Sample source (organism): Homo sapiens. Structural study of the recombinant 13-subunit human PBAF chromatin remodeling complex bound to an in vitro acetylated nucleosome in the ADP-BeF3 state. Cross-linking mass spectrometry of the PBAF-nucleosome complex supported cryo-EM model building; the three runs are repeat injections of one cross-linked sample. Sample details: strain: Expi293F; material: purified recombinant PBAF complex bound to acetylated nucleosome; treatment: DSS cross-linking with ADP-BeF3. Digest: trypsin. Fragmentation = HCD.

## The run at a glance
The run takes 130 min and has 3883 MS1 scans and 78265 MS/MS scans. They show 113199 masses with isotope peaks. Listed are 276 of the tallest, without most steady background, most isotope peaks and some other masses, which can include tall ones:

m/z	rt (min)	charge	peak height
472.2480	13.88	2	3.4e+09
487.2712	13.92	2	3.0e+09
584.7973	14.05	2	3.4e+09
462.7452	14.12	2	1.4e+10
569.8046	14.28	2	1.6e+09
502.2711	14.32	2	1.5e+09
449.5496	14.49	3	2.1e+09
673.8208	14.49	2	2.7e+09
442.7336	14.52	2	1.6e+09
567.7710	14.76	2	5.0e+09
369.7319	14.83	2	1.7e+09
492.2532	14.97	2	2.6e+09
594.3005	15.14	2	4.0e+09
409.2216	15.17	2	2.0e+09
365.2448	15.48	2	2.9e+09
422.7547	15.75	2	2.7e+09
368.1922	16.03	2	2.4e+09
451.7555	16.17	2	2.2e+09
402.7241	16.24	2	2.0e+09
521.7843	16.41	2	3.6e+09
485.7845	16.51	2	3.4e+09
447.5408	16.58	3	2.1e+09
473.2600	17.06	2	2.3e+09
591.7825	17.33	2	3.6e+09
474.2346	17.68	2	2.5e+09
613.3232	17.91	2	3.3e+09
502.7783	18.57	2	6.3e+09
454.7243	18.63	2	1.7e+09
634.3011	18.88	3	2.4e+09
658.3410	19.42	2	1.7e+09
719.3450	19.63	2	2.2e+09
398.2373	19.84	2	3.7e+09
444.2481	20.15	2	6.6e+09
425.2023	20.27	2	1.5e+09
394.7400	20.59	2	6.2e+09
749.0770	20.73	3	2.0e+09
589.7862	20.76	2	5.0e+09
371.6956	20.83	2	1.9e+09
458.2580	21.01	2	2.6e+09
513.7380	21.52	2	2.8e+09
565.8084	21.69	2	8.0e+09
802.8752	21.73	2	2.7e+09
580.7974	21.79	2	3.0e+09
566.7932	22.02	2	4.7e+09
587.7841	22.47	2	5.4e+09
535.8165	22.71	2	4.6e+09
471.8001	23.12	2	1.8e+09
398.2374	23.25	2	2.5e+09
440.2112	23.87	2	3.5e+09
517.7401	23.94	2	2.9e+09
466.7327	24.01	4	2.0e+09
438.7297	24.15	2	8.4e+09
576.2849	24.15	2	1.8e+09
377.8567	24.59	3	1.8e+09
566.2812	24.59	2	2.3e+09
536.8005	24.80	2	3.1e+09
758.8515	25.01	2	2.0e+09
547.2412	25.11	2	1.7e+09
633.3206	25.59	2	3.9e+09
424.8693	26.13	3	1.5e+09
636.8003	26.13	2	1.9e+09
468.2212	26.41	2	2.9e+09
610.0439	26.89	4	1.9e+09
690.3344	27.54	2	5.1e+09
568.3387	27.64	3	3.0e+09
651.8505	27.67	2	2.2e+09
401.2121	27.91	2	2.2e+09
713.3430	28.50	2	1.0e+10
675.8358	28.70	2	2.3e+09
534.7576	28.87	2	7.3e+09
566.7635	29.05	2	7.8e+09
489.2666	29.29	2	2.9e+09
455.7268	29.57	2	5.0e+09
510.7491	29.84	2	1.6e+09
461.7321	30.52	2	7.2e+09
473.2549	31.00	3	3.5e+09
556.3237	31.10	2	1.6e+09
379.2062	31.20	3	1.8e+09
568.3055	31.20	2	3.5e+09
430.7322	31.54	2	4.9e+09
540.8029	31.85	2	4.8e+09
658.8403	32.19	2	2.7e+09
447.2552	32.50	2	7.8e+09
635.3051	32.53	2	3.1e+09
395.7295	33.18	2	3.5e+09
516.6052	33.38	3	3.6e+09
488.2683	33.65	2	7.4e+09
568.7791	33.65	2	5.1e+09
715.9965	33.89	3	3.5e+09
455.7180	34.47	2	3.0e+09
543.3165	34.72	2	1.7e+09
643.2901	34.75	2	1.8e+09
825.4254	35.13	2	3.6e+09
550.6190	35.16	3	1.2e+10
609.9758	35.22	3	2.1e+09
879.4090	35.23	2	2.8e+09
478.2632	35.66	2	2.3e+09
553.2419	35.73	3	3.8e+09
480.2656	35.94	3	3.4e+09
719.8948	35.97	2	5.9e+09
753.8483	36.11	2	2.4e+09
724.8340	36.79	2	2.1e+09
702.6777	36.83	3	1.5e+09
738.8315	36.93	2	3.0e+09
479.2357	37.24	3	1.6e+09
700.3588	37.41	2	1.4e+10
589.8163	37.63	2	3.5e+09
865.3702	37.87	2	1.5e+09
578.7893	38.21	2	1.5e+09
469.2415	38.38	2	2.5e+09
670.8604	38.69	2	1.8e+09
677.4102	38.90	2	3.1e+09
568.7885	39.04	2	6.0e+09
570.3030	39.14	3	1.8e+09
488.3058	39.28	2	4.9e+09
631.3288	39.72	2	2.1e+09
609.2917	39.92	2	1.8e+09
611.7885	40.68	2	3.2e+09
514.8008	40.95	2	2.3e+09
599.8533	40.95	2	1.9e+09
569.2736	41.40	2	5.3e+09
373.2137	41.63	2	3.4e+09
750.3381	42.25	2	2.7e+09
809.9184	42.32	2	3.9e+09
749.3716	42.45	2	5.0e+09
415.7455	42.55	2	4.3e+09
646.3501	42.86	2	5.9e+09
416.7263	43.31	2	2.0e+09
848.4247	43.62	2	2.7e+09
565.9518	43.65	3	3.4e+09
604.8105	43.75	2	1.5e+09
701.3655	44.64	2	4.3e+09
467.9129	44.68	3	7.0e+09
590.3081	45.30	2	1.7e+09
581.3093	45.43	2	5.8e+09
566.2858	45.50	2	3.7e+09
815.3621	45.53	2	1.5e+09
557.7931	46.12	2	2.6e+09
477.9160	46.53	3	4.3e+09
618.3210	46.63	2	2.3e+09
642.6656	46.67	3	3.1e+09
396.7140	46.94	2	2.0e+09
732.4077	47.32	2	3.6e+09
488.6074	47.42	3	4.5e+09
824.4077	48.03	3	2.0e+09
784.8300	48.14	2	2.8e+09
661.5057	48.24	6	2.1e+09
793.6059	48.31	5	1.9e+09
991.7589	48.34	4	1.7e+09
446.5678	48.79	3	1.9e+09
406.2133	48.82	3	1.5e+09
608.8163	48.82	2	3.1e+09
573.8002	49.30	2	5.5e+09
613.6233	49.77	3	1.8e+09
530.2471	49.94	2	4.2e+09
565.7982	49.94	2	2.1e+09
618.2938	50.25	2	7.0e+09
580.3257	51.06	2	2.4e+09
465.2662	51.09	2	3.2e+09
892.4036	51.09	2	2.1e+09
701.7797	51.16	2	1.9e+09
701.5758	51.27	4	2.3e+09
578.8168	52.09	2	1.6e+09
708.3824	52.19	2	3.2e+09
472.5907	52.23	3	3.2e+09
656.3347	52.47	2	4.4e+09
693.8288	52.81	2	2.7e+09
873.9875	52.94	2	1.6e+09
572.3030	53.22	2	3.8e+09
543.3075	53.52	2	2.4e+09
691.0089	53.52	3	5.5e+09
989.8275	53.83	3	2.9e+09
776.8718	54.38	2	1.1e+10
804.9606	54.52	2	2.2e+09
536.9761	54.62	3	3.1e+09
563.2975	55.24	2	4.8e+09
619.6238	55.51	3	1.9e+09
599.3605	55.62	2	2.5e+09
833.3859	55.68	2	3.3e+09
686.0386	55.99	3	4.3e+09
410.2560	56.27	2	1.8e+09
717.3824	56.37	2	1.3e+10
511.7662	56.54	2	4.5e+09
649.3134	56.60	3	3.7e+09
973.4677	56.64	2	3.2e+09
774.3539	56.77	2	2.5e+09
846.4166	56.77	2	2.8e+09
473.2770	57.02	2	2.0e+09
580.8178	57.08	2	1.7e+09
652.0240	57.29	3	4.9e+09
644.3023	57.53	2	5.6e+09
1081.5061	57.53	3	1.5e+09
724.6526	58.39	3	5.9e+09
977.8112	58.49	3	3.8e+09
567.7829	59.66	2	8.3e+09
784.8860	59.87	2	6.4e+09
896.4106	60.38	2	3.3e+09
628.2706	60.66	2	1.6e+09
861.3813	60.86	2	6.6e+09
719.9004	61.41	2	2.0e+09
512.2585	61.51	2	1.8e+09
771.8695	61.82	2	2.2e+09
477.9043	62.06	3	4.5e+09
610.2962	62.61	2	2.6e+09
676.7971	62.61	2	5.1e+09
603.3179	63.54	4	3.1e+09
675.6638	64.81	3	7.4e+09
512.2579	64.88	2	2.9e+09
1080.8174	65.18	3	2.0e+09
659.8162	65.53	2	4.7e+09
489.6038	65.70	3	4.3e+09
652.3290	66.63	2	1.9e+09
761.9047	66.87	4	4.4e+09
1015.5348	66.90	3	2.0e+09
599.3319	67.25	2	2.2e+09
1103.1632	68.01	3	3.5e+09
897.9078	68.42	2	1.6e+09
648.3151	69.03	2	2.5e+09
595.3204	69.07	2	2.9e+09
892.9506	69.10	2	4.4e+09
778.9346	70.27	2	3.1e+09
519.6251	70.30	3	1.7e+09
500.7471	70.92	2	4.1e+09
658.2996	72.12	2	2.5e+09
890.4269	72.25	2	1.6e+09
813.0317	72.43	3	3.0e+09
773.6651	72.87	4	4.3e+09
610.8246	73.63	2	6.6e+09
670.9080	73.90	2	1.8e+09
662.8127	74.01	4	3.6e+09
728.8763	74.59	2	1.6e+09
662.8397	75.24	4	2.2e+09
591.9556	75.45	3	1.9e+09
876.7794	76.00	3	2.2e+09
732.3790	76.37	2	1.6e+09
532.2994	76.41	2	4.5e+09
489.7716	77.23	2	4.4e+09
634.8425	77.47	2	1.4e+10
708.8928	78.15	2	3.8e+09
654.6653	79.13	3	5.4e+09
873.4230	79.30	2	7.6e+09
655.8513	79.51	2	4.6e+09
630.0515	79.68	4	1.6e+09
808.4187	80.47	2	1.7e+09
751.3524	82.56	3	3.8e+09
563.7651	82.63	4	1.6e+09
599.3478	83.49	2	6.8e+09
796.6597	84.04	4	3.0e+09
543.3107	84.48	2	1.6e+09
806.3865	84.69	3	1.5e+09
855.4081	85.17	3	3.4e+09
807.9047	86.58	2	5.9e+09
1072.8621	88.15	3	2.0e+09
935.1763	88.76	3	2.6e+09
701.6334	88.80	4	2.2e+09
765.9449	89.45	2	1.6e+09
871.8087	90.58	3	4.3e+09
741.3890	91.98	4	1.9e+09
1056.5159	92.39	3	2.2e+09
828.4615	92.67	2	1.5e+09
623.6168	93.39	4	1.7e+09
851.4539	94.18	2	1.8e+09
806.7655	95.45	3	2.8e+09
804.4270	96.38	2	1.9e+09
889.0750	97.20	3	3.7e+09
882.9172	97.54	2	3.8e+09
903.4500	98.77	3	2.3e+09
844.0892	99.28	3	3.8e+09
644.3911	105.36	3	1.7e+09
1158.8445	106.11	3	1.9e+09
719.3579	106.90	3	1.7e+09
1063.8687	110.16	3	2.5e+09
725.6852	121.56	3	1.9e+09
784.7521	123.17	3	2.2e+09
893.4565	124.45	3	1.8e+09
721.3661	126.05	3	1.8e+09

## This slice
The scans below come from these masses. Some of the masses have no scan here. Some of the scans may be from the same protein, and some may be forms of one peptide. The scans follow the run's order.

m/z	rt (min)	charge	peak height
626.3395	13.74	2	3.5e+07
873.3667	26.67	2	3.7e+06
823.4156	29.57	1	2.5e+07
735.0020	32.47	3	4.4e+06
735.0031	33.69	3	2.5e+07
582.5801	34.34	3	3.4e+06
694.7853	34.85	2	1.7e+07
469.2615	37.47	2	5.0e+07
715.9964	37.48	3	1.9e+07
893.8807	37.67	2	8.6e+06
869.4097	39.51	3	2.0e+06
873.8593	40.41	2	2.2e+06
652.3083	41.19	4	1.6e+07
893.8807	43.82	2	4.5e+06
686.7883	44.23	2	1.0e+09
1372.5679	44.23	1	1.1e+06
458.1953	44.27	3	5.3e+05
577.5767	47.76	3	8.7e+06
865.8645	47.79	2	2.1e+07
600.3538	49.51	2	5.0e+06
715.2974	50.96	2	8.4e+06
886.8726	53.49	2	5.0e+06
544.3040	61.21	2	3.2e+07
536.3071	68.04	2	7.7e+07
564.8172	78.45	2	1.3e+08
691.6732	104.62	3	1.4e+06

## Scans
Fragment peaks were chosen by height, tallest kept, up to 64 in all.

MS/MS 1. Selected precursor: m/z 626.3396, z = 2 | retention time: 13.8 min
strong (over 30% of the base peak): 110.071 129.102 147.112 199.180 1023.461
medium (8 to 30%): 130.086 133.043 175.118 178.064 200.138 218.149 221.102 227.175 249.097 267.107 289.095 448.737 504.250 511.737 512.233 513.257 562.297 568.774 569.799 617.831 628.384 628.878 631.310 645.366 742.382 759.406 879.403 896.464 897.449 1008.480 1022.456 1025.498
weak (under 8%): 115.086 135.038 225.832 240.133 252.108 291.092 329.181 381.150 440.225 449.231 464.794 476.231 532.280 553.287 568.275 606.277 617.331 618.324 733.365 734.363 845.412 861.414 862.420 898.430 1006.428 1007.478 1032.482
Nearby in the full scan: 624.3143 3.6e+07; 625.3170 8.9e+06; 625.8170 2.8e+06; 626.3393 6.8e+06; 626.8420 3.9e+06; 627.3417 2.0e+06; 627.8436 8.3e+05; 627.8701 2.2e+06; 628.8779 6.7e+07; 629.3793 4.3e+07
Explained peaks:
147.11,y1 +K
532.28,y4 +RND
645.37,y5 +I
759.41,y6 +N
896.46,y7 +H
448.74,y7++
1025.50,y8 +E
513.26,y8++
569.80,y9++ +I
227.18,b2 +II
553.29,b9++
129.10,y1-H2O
130.09,y1-NH3
742.38,y6-NH3
440.23,y7-NH3++
1008.48,y8-NH3
504.25,y8-H2O++
199.18,a2
617.33,prec-H2O++
617.83,prec-NH3++
249.10,internal EH-H2O
252.11,internal HN
267.11,internal EH
381.15,internal EHN
110.07,H immonium
Best candidate: IIEHNIRNDK (high)
Source protein: Protein polybromo-1 (PBRM1, Q86U86)

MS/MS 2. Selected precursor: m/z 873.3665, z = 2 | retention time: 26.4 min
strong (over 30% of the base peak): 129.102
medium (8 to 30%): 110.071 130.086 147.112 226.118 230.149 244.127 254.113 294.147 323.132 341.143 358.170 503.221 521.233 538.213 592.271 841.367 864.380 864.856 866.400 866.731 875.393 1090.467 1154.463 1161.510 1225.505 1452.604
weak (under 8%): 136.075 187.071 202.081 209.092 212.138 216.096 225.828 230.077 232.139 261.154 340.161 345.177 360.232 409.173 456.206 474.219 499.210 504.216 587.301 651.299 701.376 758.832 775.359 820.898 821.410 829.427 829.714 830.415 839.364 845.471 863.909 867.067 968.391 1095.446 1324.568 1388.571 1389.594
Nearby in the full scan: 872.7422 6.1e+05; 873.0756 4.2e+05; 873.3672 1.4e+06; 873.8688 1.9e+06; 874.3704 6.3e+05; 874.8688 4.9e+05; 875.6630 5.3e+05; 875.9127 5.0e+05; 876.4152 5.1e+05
Explained peaks:
147.11,y1 +K
294.15,y2 +M(ox)
409.17,y3 +D
538.21,y4 +E
651.30,y5 +I
839.36,y7 +GM
968.39,y8 +E
1154.46,y10 +GE
1225.51,y11 +A
1388.57,y12 +Y
758.83,y13++ +K
230.08,b2 +ND
358.17,b3 +K
521.23,b4 +Y
592.27,b5 +A
1095.45,b10
1452.60,b13 +IED
129.10,y1-H2O
130.09,y1-NH3
230.15,y2-CH4SO
345.18,y3-CH4SO
474.22,y4-CH4SO
587.30,y5-CH4SO
775.36,y7-CH4SO
1090.47,y10-CH4SO
1161.51,y11-CH4SO
1324.57,y12-CH4SO
340.16,b3-H2O
341.14,b3-NH3
503.22,b4-H2O
202.08,a2
841.37,prec-CH4SO++
864.86,prec-NH3++
136.08,Y immonium
Best candidate: NDKYAGEEGMIEDM(ox)K (high)
Source protein: Protein polybromo-1 (PBRM1, Q86U86)

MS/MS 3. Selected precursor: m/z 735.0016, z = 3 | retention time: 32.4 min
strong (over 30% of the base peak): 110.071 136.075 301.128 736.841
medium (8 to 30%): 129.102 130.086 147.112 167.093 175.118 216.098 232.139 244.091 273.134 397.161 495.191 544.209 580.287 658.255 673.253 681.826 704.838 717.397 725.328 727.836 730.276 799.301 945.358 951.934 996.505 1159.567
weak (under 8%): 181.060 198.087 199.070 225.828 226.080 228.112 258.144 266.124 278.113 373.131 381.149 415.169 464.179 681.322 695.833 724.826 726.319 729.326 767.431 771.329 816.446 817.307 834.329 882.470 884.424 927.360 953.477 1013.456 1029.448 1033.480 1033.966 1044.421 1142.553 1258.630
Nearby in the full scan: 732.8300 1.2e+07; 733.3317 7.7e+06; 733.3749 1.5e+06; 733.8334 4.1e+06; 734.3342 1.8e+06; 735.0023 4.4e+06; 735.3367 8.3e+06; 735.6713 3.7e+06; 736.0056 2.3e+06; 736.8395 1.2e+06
Explained peaks:
147.11,y1 +K
767.43,y6
882.47,y7 +D
996.51,y8 +N
1159.57,y9 +Y
580.29,y9++
1258.63,y10 +V
951.93,y16++
1033.48,y17++ +Y
301.13,b2 +HY
415.17,b3 +N
544.21,b4 +E
673.25,b5 +E
730.28,b6 +G
817.31,b7 +S
945.36,b8 +Q
1044.42,b9 +V
129.10,y1-H2O
130.09,y1-NH3
258.14,y2-H2O
1142.55,y9-NH3
397.16,b3-H2O
799.30,b7-H2O
927.36,b8-H2O
464.18,b8-H2O++
273.13,a2
729.33,prec-NH3+++
198.09,internal SQ-H2O
216.10,internal SQ
226.08,internal NE-H2O
244.09,internal NE
266.12,internal AH(cam)
278.11,internal YN
373.13,internal NEE
381.15,internal DAH(cam)
495.19,internal NDAH(cam)
110.07,H immonium
136.08,Y immonium
Best candidate: HYNEEGSQVYNDAH(cam)ILEK (medium)
Source protein: Protein polybromo-1 (PBRM1, Q86U86), if the peptide is right

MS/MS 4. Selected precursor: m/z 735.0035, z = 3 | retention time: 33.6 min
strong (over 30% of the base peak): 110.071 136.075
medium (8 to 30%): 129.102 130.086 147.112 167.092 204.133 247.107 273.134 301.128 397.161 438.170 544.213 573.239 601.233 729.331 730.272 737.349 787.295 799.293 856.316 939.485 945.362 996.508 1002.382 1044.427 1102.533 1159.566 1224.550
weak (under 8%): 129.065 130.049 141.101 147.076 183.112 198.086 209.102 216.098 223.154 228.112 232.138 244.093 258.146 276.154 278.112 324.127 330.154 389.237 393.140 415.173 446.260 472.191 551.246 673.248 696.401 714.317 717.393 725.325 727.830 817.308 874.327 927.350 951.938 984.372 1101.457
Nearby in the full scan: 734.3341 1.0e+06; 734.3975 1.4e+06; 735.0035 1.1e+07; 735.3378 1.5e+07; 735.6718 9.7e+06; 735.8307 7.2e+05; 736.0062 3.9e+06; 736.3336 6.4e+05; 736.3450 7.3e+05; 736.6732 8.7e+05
Explained peaks:
147.11,y1 +K
276.15,y2 +E
389.24,y3 +L
696.40,y5 +H(cam)I
996.51,y8 +NDA
1159.57,y9 +Y
951.94,y16++
301.13,b2 +HY
415.17,b3 +N
544.21,b4 +E
673.25,b5 +E
730.27,b6 +G
817.31,b7 +S
945.36,b8 +Q
1044.43,b9 +V
129.10,y1-H2O
130.09,y1-NH3
258.15,y2-H2O
397.16,b3-H2O
799.29,b7-H2O
927.35,b8-H2O
273.13,a2
729.33,prec-NH3+++
198.09,internal SQ-H2O
216.10,internal SQ
244.09,internal NE
278.11,internal YN
393.14,internal YND
110.07,H immonium
136.08,Y immonium
Best candidate: HYNEEGSQVYNDAH(cam)ILEK (medium)
Source protein: Protein polybromo-1 (PBRM1, Q86U86), if the peptide is right

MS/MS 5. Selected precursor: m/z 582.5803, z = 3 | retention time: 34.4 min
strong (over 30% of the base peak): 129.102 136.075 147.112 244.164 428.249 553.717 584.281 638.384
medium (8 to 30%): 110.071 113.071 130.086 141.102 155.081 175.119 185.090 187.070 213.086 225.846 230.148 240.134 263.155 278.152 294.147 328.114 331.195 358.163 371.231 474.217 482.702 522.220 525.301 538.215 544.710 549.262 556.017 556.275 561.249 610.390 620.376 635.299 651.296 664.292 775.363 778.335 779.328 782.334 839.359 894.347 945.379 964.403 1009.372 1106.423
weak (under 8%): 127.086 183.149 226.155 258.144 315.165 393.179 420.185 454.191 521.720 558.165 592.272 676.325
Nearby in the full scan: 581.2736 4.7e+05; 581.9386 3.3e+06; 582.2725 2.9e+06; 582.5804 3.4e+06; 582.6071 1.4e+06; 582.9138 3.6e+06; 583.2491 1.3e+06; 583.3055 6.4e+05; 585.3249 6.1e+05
The same neutral mass as scan 2, at another charge, but 8 min later. A modification may sit on another residue here, which would move the fragments between the two sites. Recurring here: scan 2's b5, y1 and y7.
Explained peaks:
147.11,y1 +K
278.15,y2 +M
393.18,y3 +D
522.22,y4 +E
635.30,y5 +I
782.33,y6 +M(ox)
839.36,y7 +G
420.19,y7++
592.27,b5
778.34,b7 +GE
454.19,b8++ +E
964.40,b9 +G
482.70,b9++
129.10,y1-H2O
130.09,y1-NH3
775.36,y7-CH4SO
561.25,prec-CH4SO+++
136.08,Y immonium
Best candidate: NDKYAGEEGM(ox)IEDMK (fairly high)
Source protein: Protein polybromo-1 (PBRM1, Q86U86)

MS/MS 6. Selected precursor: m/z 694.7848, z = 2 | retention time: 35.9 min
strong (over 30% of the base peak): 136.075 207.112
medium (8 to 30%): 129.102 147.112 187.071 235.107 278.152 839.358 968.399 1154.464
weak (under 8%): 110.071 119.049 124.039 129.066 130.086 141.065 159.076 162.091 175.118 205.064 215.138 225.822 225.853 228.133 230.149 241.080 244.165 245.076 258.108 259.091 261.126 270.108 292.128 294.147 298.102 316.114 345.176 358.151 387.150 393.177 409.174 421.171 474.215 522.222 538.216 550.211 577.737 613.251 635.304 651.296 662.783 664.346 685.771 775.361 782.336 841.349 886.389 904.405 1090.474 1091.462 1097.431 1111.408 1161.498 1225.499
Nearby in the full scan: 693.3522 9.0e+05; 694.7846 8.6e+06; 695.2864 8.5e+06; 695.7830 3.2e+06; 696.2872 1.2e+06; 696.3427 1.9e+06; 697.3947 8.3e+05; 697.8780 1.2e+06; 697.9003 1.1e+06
Relative to scan 2, the neutral mass is about 357.16 Da lighter. Shared peaks include that scan's y1, y7, y8, y10 and y11. Moved by the same mass: scan 2's b5 to 235.11 (b2 here).
Explained peaks:
147.11,y1 +K
278.15,y2 +M
393.18,y3 +D
522.22,y4 +E
635.30,y5 +I
782.34,y6 +M(ox)
839.36,y7 +G
968.40,y8 +E
1097.43,y9 +E
1154.46,y10 +G
577.74,y10++
1225.50,y11 +A
613.25,y11++
235.11,b2 +YA
292.13,b3 +G
421.17,b4 +E
550.21,b5 +E
1111.41,b10
129.10,y1-H2O
130.09,y1-NH3
261.13,y2-NH3
775.36,y7-CH4SO
904.41,y8-CH4SO
1161.50,y11-CH4SO
207.11,a2
662.78,prec-CH4SO++
685.77,prec-H2O++
129.07,internal AG
159.08,internal GE-CO
187.07,internal GE
205.06,internal GM(ox)
241.08,internal EE-H2O
245.08,internal ED
258.11,internal AGE
259.09,internal EE
298.10,internal GEE-H2O
316.11,internal GEE
387.15,internal AGEE
136.08,Y immonium
Best candidate: YAGEEGM(ox)IEDMK (fairly high)
Source protein: Protein polybromo-1 (PBRM1, Q86U86)

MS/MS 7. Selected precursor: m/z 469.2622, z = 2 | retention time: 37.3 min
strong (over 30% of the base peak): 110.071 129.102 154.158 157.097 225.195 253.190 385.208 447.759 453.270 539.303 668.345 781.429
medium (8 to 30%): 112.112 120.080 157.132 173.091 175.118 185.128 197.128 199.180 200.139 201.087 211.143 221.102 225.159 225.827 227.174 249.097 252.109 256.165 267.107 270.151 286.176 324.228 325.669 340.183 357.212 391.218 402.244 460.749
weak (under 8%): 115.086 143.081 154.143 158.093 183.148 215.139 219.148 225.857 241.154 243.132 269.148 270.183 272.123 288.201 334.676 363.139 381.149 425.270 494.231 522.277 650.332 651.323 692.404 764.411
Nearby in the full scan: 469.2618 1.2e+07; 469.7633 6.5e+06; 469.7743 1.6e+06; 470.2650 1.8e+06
Explained peaks:
175.12,y1 +R
288.20,y2 +I
402.24,y3 +N
539.30,y4 +H
270.15,y4++
668.35,y5 +E
334.68,y5++
781.43,y6 +I
391.22,y6++
157.10,b1 +(carb)-I
270.18,b2 +I
325.67,b5++ +EHN
158.09,y1-NH3
522.28,y4-NH3
651.32,y5-NH3
129.10,a1
460.75,prec-NH3++
215.14,internal IE-CO
243.13,internal IE
249.10,internal EH-H2O
252.11,internal HN
267.11,internal EH
363.14,internal EHN-H2O
381.15,internal EHN
494.23,internal IEHN
110.07,H immonium
Best candidate: (carb)-IIEHNIR (fairly high)
Source protein: Protein polybromo-1 (PBRM1, Q86U86)

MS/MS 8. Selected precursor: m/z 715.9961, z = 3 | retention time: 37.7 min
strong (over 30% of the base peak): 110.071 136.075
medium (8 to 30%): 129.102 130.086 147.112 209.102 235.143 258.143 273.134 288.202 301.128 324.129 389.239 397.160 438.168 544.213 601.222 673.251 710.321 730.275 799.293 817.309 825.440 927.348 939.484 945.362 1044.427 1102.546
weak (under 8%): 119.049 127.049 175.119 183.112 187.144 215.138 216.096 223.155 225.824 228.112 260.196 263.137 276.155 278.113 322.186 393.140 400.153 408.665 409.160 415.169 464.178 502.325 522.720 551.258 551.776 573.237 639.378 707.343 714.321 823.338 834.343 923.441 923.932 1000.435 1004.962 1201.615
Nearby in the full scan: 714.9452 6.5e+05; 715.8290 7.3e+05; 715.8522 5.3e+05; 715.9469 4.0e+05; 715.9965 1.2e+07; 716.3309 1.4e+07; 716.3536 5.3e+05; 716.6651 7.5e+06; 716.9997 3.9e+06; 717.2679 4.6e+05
Explained peaks:
147.11,y1 +K
276.16,y2 +E
389.24,y3 +L
502.33,y4 +I
639.38,y5 +H
825.44,y7 +DA
939.48,y8 +N
1102.55,y9 +Y
551.78,y9++
1201.62,y10 +V
1004.96,y17++
301.13,b2 +HY
415.17,b3 +N
544.21,b4 +E
673.25,b5 +E
730.28,b6 +G
817.31,b7 +S
409.16,b7++
945.36,b8 +Q
1044.43,b9 +V
522.72,b9++
1000.44,b17++
129.10,y1-H2O
130.09,y1-NH3
258.14,y2-H2O
397.16,b3-H2O
799.29,b7-H2O
400.15,b7-H2O++
927.35,b8-H2O
464.18,b8-H2O++
273.13,a2
710.32,prec-NH3+++
209.10,internal AH
216.10,internal SQ
235.14,internal VY-CO
263.14,internal VY
278.11,internal YN
322.19,internal AHI
324.13,internal DAH
393.14,internal YND
438.17,internal NDAH
110.07,H immonium
136.08,Y immonium
Best candidate: HYNEEGSQVYNDAHILEK (high)
Source protein: Protein polybromo-1 (PBRM1, Q86U86)

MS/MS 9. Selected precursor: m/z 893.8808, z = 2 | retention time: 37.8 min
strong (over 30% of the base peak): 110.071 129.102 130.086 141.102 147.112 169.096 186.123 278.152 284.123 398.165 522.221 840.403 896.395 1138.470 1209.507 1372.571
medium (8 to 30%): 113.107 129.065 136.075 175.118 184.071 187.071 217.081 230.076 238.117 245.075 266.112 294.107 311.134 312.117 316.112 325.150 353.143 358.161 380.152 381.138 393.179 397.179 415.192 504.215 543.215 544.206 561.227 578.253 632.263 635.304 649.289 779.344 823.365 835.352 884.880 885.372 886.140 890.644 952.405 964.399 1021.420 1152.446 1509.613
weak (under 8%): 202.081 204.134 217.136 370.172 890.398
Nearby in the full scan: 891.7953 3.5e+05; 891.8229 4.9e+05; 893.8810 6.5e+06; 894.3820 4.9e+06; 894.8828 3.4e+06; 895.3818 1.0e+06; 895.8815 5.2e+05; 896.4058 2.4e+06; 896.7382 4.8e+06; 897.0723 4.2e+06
Compared with scan 5, this peptide measures about 41.03 Da heavier. Shared peaks include that scan's y1, y2, y3, y4 and y5. Moved by the same mass: that scan's y6 to 823.37 (y7 here).
Explained peaks:
147.11,y1 +K
278.15,y2 +M
393.18,y3 +D
522.22,y4 +E
635.30,y5 +I
823.37,y7 +GM
952.41,y8 +E
1138.47,y10 +GE
1209.51,y11 +A
1372.57,y12 +Y
779.34,y13++ +K(cam)
230.08,b2 +ND
415.19,b3 +K(cam)
578.25,b4 +Y
649.29,b5 +A
835.35,b7 +GE
964.40,b8 +E
1021.42,b9 +G
1152.45,b10 +M
1509.61,b13 +IED
129.10,y1-H2O
130.09,y1-NH3
504.22,y4-H2O
397.18,b3-H2O
398.17,b3-NH3
561.23,b4-NH3
632.26,b5-NH3
202.08,a2
884.88,prec-H2O++
885.37,prec-NH3++
129.07,internal AG
187.07,internal GE
217.08,internal ED-CO
245.08,internal ED
316.11,internal GEE
358.16,internal IED
136.08,Y immonium
Best candidate: NDK(cam)YAGEEGMIEDMK (medium)
Source protein: Protein polybromo-1 (PBRM1, Q86U86), if the peptide is right

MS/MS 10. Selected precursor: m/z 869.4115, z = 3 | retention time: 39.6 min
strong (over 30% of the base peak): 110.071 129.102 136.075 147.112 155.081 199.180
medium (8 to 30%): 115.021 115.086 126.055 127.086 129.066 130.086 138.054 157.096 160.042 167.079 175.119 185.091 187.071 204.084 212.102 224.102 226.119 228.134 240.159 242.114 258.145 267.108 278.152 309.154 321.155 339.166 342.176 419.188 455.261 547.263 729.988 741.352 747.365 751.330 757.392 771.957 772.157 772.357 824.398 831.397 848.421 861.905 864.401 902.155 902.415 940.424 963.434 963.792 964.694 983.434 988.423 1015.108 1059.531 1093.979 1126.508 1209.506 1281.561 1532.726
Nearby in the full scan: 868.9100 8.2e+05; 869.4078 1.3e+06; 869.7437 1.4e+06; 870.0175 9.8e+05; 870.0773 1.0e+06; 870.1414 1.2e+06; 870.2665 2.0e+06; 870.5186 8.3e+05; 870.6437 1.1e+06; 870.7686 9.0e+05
Explained peaks:
147.11,y1 +K
278.15,y2 +M
1209.51,y11
129.10,y1-H2O
130.09,y1-NH3
309.15,y5-H2O++
199.18,a2
110.07,H immonium
136.08,Y immonium
Best candidate: IIEHNIRNDKYAGEEGMIEDMK at M+1 (low) or IIEHNIRN(deam)DKYAGEEGMIEDMK (very low) or IIEHN(deam)IRNDKYAGEEGMIEDMK (very low)
Source protein: Protein polybromo-1 (PBRM1, Q86U86), if the peptide is right

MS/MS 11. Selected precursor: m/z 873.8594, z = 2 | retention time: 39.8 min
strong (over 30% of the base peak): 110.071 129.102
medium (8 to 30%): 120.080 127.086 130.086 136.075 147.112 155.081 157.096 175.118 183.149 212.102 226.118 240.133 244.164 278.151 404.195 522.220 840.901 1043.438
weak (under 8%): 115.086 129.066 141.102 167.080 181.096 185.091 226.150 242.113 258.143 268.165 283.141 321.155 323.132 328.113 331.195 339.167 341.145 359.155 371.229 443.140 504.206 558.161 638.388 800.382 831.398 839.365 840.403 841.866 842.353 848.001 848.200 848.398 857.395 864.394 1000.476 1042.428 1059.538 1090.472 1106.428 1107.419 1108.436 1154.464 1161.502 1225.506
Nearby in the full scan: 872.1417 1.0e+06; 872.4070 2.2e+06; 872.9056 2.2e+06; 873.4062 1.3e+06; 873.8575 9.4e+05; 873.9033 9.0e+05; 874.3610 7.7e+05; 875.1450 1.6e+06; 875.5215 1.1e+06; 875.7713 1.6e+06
Against scan 5, this peptide measures about 0.99 Da heavier. Recurring here: that scan's y1, y2 and y7.
Explained peaks:
147.11,y1 +K
278.15,y2 +M
839.37,y7
1154.46,y10 +GEE
359.16,b3 +N(deam)DK
522.22,b4 +Y
1225.51,b11
129.10,y1-H2O
130.09,y1-NH3
1090.47,y10-CH4SO
1161.50,y11-CH4SO
341.15,b3-H2O
504.21,b4-H2O
841.87,prec-CH4SO++
136.08,Y immonium
Best candidate: N(deam)DKYAGEEGM(ox)IEDMK (medium) or N(deam)DKYAGEEGMIEDM(ox)K (very low)
Localization is not certain.
Source protein: Protein polybromo-1 (PBRM1, Q86U86)

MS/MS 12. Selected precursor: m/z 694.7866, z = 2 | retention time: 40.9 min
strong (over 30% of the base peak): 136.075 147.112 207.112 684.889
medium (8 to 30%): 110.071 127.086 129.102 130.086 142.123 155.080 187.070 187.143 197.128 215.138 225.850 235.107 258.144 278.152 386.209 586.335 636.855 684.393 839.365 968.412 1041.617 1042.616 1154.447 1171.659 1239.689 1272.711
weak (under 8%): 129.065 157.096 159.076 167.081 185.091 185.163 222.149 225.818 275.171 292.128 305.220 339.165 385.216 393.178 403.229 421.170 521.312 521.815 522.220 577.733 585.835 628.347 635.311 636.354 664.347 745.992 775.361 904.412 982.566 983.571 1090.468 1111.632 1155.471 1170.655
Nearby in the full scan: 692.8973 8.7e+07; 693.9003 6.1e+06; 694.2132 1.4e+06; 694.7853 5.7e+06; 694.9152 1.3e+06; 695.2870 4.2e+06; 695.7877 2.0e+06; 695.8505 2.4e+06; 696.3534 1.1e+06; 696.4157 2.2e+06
Same precursor as scan 6, but 5 min later. Recurring here: that scan's y1, y2, y3, y4, y5, y7, y8 and y10++.
Explained peaks:
147.11,y1 +K
278.15,y2 +M
393.18,y3 +D
522.22,y4 +E
635.31,y5 +I
839.37,y7 +GM(ox)
968.41,y8 +E
577.73,y10++ +GE
235.11,b2 +YA
292.13,b3 +G
421.17,b4 +E
129.10,y1-H2O
130.09,y1-NH3
775.36,y7-CH4SO
1090.47,y10-CH4SO
207.11,a2
136.08,Y immonium
Best candidate: YAGEEGM(ox)IEDMK (high)
Source protein: Protein polybromo-1 (PBRM1, Q86U86)

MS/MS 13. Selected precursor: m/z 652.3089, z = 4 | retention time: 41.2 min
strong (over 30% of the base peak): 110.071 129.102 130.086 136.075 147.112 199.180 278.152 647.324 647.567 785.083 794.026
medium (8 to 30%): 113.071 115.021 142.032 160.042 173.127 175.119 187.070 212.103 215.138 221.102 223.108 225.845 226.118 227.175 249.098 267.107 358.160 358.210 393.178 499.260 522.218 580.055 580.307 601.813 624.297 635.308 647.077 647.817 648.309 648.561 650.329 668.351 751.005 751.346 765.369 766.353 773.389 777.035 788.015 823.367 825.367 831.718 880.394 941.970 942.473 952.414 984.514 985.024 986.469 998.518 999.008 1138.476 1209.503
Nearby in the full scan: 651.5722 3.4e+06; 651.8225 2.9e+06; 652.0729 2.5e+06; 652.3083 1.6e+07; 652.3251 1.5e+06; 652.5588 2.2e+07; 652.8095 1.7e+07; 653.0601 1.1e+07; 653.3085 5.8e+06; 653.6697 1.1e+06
Explained peaks:
147.11,y1 +K
278.15,y2 +M
393.18,y3 +D
522.22,y4 +E
635.31,y5 +I
766.35,y6 +M
823.37,y7 +G
952.41,y8 +E
1138.48,y10 +GE
1209.50,y11 +A
751.01,y19+++
794.03,y20+++ +E
831.72,y21+++ +I
227.18,b2 +II
986.47,b17++
777.04,b20+++ +IED
129.10,y1-H2O
130.09,y1-NH3
199.18,a2
647.82,prec-H2O++++
187.07,internal GE
249.10,internal EH-H2O
267.11,internal EH
358.16,internal IED
499.26,internal NIRN(deam)
110.07,H immonium
136.08,Y immonium
751.35,y19+++ iso1
Best candidate: IIEHNIRN(deam)DKYAGEEGMIEDMK (low) or IIEHN(deam)IRNDKYAGEEGMIEDMK (low)
Localization is not certain.
Source protein: Protein polybromo-1 (PBRM1, Q86U86)

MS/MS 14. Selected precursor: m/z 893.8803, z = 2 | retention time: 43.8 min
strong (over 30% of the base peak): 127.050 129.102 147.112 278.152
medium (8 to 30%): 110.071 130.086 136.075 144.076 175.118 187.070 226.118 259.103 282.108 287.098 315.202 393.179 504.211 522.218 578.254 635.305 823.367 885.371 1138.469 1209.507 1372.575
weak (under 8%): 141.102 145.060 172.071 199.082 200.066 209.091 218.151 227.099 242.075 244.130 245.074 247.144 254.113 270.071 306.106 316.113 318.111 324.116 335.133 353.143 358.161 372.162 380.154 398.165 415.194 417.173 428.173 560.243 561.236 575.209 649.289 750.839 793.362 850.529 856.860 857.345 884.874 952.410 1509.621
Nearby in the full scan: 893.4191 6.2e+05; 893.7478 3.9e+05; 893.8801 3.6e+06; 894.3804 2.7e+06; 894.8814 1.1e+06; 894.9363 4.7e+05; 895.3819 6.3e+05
Compared with scan 5, the neutral mass is about 41.03 Da heavier. Shared peaks include that scan's y1, y2, y3, y4 and y5. Shifted by that mass: that scan's y6 to 823.37 (y7 here).
Explained peaks:
147.11,y1 +K
278.15,y2 +M
393.18,y3 +D
522.22,y4 +E
635.31,y5 +I
823.37,y7 +GM
952.41,y8 +E
1138.47,y10 +GE
1209.51,y11 +A
1372.58,y12 +Y
750.84,y13++ +K
172.07,b1 +(cam)-N
287.10,b2 +D
415.19,b3 +K
578.25,b4 +Y
649.29,b5 +A
1509.62,b13
129.10,y1-H2O
130.09,y1-NH3
504.21,y4-H2O
270.07,b2-NH3
398.17,b3-NH3
560.24,b4-H2O
144.08,a1
259.10,a2
884.87,prec-H2O++
885.37,prec-NH3++
187.07,internal GE
244.13,internal DK
245.07,internal ED
316.11,internal GEE
318.11,internal EGM
358.16,internal IED
136.08,Y immonium
Best candidate: (cam)-NDKYAGEEGMIEDMK (fairly high)
Source protein: Protein polybromo-1 (PBRM1, Q86U86)

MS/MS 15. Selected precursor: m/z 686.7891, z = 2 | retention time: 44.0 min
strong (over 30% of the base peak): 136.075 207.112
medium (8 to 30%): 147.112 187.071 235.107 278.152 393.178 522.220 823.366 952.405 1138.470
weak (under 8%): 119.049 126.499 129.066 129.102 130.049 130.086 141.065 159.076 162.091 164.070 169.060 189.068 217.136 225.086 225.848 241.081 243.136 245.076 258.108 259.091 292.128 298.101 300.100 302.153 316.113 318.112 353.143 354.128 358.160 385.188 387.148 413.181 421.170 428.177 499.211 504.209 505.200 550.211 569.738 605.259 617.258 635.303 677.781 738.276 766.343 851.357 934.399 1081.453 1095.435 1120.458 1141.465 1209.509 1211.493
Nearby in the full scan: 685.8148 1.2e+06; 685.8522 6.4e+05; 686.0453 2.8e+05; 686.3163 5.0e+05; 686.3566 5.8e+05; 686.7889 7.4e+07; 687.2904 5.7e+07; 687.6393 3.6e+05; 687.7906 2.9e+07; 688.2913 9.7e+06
Compared with scan 6, this peptide measures about 15.99 Da lighter. The peaks in common include that scan's b3, b4, b5, y1, y2, y3, y4 and y5. Shifted by that mass: that scan's b10 to 1095.44, y6 to 766.34, y7 to 823.37, y8 to 952.41, y9 to 1081.45.
Explained peaks:
147.11,y1 +K
278.15,y2 +M
393.18,y3 +D
522.22,y4 +E
635.30,y5 +I
766.34,y6 +M
823.37,y7 +G
952.41,y8 +E
1081.45,y9 +E
1138.47,y10 +G
569.74,y10++
1209.51,y11 +A
605.26,y11++
235.11,b2 +YA
292.13,b3 +G
421.17,b4 +E
550.21,b5 +E
738.28,b7 +GM
851.36,b8 +I
1095.44,b10 +ED
129.10,y1-H2O
130.09,y1-NH3
504.21,y4-H2O
505.20,y4-NH3
934.40,y8-H2O
1120.46,y10-H2O
207.11,a2
677.78,prec-H2O++
129.07,internal AG
159.08,internal GE-CO
169.06,internal GE-H2O
187.07,internal GE
189.07,internal GM
241.08,internal EE-H2O
245.08,internal ED
258.11,internal AGE
259.09,internal EE
298.10,internal GEE-H2O
300.10,internal EGM-H2O
302.15,internal GMI
316.11,internal GEE
318.11,internal EGM
358.16,internal IED
387.15,internal AGEE
136.08,Y immonium
Best candidate: YAGEEGMIEDMK (high)
Source protein: Protein polybromo-1 (PBRM1, Q86U86)

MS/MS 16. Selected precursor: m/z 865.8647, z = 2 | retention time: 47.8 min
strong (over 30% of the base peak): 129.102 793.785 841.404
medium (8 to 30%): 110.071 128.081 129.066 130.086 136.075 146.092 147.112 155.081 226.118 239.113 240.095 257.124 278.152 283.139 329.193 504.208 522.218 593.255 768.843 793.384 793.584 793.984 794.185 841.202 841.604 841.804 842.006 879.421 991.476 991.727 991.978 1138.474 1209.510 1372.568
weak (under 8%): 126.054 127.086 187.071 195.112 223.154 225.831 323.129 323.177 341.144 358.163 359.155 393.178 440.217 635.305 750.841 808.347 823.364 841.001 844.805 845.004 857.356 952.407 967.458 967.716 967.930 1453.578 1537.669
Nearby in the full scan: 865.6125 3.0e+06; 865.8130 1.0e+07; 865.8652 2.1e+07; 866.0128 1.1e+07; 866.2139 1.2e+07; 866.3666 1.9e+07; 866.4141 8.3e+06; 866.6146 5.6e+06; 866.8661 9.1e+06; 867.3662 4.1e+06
Against scan 14, this peptide measures about 56.03 Da lighter. Shared peaks include scan 14's y2, y3, y5, y7, y8, y10, y12 and y13++. Shifted by that mass: scan 14's b3 to 359.16, b4 to 522.22, b5 to 593.26, b13 to 1453.58.
Explained peaks:
147.11,y1 +K
278.15,y2 +M
393.18,y3 +D
635.31,y5 +IE
823.36,y7 +GM
952.41,y8 +E
1138.47,y10 +GE
1372.57,y12 +YA
750.84,y13++ +K
808.35,y14++ +D
359.16,b3 +N(deam)DK
522.22,b4 +Y
593.26,b5 +A
1209.51,b11
1453.58,b13 +ED
129.10,y1-H2O
130.09,y1-NH3
341.14,b3-H2O
504.21,b4-H2O
857.36,prec-NH3++
136.08,Y immonium
Best candidate: N(deam)DKYAGEEGMIEDMK (high)
Source protein: Protein polybromo-1 (PBRM1, Q86U86)

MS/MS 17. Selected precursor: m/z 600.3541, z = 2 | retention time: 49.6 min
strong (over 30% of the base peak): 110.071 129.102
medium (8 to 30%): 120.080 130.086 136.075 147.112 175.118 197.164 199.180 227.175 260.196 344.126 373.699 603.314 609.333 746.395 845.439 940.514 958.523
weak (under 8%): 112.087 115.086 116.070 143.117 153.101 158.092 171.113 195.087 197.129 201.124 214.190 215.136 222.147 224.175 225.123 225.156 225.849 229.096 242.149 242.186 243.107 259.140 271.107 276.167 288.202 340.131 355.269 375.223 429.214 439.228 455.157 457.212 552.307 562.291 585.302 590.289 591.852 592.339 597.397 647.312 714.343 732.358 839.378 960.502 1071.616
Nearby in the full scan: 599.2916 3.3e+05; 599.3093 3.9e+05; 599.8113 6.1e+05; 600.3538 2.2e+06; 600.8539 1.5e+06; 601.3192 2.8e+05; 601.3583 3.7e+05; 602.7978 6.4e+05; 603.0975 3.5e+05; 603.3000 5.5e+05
Explained peaks:
147.11,y1 +K
260.20,y2 +L
375.22,y3 +D
603.31,y5 +PM
732.36,y6 +E
845.44,y7 +L
958.52,y8 +I
1071.62,y9 +I
242.19,b2 +KI
355.27,b3 +I
597.40,b5 +LE
940.51,b8 +PMD
129.10,y1-H2O
130.09,y1-NH3
585.30,y5-H2O
714.34,y6-H2O
224.18,b2-H2O
214.19,a2
344.13,internal PMD
457.21,internal PMDL
Best candidate: KIILEPMDLK (high)
Source protein: Protein polybromo-1 (PBRM1, Q86U86)

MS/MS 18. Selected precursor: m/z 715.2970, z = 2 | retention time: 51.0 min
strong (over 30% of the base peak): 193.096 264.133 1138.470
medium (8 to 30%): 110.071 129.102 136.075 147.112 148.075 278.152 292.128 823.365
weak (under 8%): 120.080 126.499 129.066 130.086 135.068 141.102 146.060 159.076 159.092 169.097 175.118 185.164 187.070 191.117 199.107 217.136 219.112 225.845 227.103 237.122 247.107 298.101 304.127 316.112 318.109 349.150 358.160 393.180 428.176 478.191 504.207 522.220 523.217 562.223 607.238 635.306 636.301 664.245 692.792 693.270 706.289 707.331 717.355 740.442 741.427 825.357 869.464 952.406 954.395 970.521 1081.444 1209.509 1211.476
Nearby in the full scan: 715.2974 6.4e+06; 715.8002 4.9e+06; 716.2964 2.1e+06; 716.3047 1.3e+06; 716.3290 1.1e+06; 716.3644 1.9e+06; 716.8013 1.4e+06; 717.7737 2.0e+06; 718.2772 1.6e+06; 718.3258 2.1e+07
Compared with scan 15, the neutral mass is about 57.02 Da heavier. Recurring here: scan 15's y3, y4, y5, y7, y8, y9, y10 and y11. Moved by the same mass: that scan's b2 to 292.13, b3 to 349.15, b4 to 478.19, b5 to 607.24.
Explained peaks:
147.11,y1 +K
278.15,y2 +M
393.18,y3 +D
522.22,y4 +E
635.31,y5 +I
823.37,y7 +GM
952.41,y8 +E
1081.44,y9 +E
1138.47,y10 +G
1209.51,y11 +A
292.13,b2 +(cam)-YA
349.15,b3 +G
478.19,b4 +E
607.24,b5 +E
129.10,y1-H2O
130.09,y1-NH3
504.21,y4-H2O
193.10,a1
264.13,a2
706.29,prec-H2O++
129.07,internal AG
159.08,internal GE-CO
187.07,internal GE
298.10,internal GEE-H2O
316.11,internal GEE
318.11,internal EGM
358.16,internal IED
136.08,Y immonium
Best candidate: (cam)-YAGEEGMIEDMK (fairly high)
Source protein: Protein polybromo-1 (PBRM1, Q86U86)

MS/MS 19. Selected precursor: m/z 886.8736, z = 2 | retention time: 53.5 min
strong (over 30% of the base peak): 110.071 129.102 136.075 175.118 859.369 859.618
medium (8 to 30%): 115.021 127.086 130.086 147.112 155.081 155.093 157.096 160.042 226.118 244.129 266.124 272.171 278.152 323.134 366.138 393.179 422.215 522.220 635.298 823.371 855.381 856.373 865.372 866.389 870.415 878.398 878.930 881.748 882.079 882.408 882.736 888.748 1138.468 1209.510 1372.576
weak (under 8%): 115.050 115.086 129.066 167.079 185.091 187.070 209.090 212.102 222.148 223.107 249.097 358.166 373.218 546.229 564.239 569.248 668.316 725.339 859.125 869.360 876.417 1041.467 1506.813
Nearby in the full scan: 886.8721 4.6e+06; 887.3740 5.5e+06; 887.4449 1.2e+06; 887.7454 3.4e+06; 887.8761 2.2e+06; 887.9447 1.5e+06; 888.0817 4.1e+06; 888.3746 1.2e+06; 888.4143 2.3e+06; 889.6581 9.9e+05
Compared with scan 14, the neutral mass is about 14.01 Da lighter. The peaks in common include scan 14's y1, y2, y3, y4, y5, y7, y11 and y12. Moved by the same mass: scan 14's b4 to 564.24.
Explained peaks:
147.11,y1 +K
278.15,y2 +M
393.18,y3 +D
522.22,y4 +E
635.30,y5 +I
823.37,y7 +GM
1209.51,y11
1372.58,y12 +Y
564.24,b4
129.10,y1-H2O
130.09,y1-NH3
546.23,b4-H2O
136.08,Y immonium
Best candidate: (carb)-NDKYAGEEGMIEDMK (medium) or NDK(carb)YAGEEGMIEDMK (very low)
Localization is not certain.
Source protein: Protein polybromo-1 (PBRM1, Q86U86)

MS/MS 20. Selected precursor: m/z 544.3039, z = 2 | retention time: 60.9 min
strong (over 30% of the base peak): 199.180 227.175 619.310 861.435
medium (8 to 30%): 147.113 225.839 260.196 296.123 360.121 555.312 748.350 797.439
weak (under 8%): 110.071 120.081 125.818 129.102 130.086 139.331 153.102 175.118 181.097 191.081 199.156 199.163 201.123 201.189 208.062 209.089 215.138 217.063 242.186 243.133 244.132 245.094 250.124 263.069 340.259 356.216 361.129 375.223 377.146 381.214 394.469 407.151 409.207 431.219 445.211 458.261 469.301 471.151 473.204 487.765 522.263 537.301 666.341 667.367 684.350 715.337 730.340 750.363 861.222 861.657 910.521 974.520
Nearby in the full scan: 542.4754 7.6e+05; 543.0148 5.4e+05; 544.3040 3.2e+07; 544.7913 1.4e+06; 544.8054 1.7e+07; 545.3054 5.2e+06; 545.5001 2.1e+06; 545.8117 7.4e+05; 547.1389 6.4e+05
Against scan 17, this peptide measures about 112.10 Da lighter. Recurring here: scan 17's y1, y2 and y3.
Explained peaks:
147.11,y1 +K
260.20,y2 +L
375.22,y3 +D
522.26,y4 +M(ox)
619.31,y5 +P
748.35,y6 +E
861.44,y7 +L
431.22,y7++
974.52,y8 +I
487.77,y8++
227.18,b2 +II
340.26,b3 +L
469.30,b4 +E
129.10,y1-H2O
130.09,y1-NH3
242.19,y2-H2O
458.26,y4-CH4SO
555.31,y5-CH4SO
684.35,y6-CH4SO
730.34,y6-H2O
797.44,y7-CH4SO
910.52,y8-CH4SO
199.18,a2
215.14,internal LE-CO
243.13,internal LE
245.09,internal PM(ox)
263.07,internal M(ox)D
356.22,internal ILE
360.12,internal PM(ox)D
473.20,internal PM(ox)DL
Best candidate: IILEPM(ox)DLK (high)
Source protein: Protein polybromo-1 (PBRM1, Q86U86)

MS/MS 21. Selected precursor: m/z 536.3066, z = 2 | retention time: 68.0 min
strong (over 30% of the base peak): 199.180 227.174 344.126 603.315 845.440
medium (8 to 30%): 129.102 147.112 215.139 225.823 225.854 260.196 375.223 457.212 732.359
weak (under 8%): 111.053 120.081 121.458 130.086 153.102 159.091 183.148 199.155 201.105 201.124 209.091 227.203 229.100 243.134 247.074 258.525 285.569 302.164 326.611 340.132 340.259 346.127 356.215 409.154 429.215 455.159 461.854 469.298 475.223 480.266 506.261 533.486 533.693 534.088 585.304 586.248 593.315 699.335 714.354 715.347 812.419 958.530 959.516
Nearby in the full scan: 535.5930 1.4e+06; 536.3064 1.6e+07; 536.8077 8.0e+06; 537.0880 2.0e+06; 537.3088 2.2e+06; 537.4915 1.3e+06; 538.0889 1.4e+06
Relative to scan 20, this peptide measures about 15.99 Da lighter. The peaks in common include that scan's b2, b3, b4, y1, y2 and y3. Moved by the same mass: that scan's y4 to 506.26, y5 to 603.32, y6 to 732.36, y7 to 845.44, y8 to 958.53.
Explained peaks:
147.11,y1 +K
260.20,y2 +L
375.22,y3 +D
506.26,y4 +M
603.32,y5 +P
302.16,y5++
732.36,y6 +E
845.44,y7 +L
958.53,y8 +I
227.17,b2 +II
340.26,b3 +L
469.30,b4 +E
812.42,b7 +PMD
129.10,y1-H2O
130.09,y1-NH3
585.30,y5-H2O
199.18,a2
201.11,internal PM-CO
215.14,internal LE-CO
229.10,internal PM
243.13,internal LE
247.07,internal MD
344.13,internal PMD
356.22,internal ILE
457.21,internal PMDL
Best candidate: IILEPMDLK (high)
Source protein: Protein polybromo-1 (PBRM1, Q86U86)

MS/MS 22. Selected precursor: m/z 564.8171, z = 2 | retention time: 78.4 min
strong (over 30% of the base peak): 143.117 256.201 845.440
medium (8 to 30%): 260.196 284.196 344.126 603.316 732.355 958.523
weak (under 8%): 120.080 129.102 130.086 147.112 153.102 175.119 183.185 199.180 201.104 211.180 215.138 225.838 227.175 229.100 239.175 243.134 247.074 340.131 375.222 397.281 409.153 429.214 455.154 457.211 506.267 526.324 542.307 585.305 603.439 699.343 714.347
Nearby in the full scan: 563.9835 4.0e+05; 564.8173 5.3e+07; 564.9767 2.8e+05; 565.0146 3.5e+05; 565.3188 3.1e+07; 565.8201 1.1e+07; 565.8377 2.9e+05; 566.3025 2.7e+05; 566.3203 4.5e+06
Relative to scan 21, the neutral mass is about 57.02 Da heavier. Shared peaks include scan 21's y1, y2, y3, y4, y5, y6, y7 and y8. Moved by the same mass: scan 21's b2 to 284.20, b3 to 397.28, b4 to 526.32.
Explained peaks:
147.11,y1 +K
260.20,y2 +L
375.22,y3 +D
506.27,y4 +M
603.32,y5 +P
732.36,y6 +E
845.44,y7 +L
958.52,y8 +I
284.20,b2 +(cam)-II
397.28,b3 +L
526.32,b4 +E
129.10,y1-H2O
130.09,y1-NH3
585.31,y5-H2O
714.35,y6-H2O
143.12,a1
256.20,a2
199.18,internal IL-CO
201.10,internal PM-CO
215.14,internal LE-CO
227.18,internal IL
229.10,internal PM
243.13,internal LE
247.07,internal MD
344.13,internal PMD
457.21,internal PMDL
Best candidate: (cam)-IILEPMDLK (fairly high)
Source protein: Protein polybromo-1 (PBRM1, Q86U86)

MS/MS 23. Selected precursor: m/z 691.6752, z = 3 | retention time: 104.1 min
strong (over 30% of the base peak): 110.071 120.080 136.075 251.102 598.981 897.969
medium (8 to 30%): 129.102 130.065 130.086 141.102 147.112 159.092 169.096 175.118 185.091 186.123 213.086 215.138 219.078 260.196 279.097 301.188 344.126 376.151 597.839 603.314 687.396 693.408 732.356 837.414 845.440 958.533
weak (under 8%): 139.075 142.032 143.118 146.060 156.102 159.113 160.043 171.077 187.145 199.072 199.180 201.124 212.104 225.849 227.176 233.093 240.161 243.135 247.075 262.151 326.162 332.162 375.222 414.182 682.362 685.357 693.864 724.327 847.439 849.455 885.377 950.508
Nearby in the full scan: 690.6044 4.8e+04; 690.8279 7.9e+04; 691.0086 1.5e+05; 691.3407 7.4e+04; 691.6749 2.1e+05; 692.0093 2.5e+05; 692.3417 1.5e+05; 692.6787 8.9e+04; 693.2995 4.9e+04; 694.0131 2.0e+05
Relative to scan 17, this peptide measures about 873.31 Da heavier. Shared peaks include scan 17's y1, y2, y3, y5, y6, y7 and y8.
Explained peaks:
147.11,y1 +K
260.20,y2 +L
375.22,y3 +D
603.31,y5 +PM
732.36,y6 +E
845.44,y7 +L
958.53,y8 +I
849.46,y13++
897.97,y14++ +P
598.98,y14+++
279.10,b2 +DY
376.15,b3 +P
129.10,y1-H2O
130.09,y1-NH3
251.10,a2
344.13,internal PMD
724.33,internal PDYYK(cam)
837.41,internal PDYYK(cam)I
136.08,Y immonium
Best candidate: DYPDYYK(cam)IILEPMDLK (low) or DYPD(cam)YYKIILEPMDLK (very low)
Localization is not certain.
Source protein: Protein polybromo-1 (PBRM1, Q86U86), if the peptide is right

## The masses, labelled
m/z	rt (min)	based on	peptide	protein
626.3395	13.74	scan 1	IIEHNIRNDK	PBRM1
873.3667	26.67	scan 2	NDKYAGEEGMIEDM(ox)K	PBRM1
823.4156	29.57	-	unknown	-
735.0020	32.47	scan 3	HYNEEGSQVYNDAH(cam)ILEK (uncertain)	PBRM1, if the peptide is right
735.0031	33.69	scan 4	HYNEEGSQVYNDAH(cam)ILEK (uncertain)	PBRM1, if the peptide is right
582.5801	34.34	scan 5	NDKYAGEEGM(ox)IEDMK	PBRM1
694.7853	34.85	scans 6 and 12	YAGEEGM(ox)IEDMK	PBRM1
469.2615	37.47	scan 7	(carb)-IIEHNIR	PBRM1
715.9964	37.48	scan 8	HYNEEGSQVYNDAHILEK	PBRM1
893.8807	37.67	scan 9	NDK(cam)YAGEEGMIEDMK (uncertain)	PBRM1, if the peptide is right
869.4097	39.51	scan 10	IIEHNIRNDKYAGEEGMIEDMK at M+1 (only a guess)	PBRM1, if the peptide is right
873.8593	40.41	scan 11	N(deam)DKYAGEEGM(ox)IEDMK (site uncertain)	PBRM1
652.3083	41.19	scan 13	IIEHNIRN(deam)DKYAGEEGMIEDMK (site uncertain)	PBRM1
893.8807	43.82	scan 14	(cam)-NDKYAGEEGMIEDMK	PBRM1
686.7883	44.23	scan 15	YAGEEGMIEDMK	PBRM1
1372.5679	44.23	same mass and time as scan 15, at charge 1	YAGEEGMIEDMK	PBRM1
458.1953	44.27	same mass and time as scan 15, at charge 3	YAGEEGMIEDMK	PBRM1
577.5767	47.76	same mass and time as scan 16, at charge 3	N(deam)DKYAGEEGMIEDMK	PBRM1
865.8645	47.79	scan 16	N(deam)DKYAGEEGMIEDMK	PBRM1
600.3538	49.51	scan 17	KIILEPMDLK	PBRM1
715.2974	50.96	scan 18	(cam)-YAGEEGMIEDMK	PBRM1
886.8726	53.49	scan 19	(carb)-NDKYAGEEGMIEDMK (site uncertain)	PBRM1
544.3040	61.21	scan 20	IILEPM(ox)DLK	PBRM1
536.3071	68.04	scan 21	IILEPMDLK	PBRM1
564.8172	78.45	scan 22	(cam)-IILEPMDLK	PBRM1
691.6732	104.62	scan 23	DYPDYYK(cam)IILEPMDLK (uncertain)	PBRM1, if the peptide is right

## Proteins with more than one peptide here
- Scans 1, 2, 5, 6, 7, 8, 11, 12, 13, 14, 15, 16, 17, 18, 19, 20, 21 and 22: 8 peptides of Protein polybromo-1 (PBRM1, Q86U86). These scans cover residues 560-591 and 599-616 of its 1689 residues. Scans 3, 4, 9, 10 and 23 may belong here too.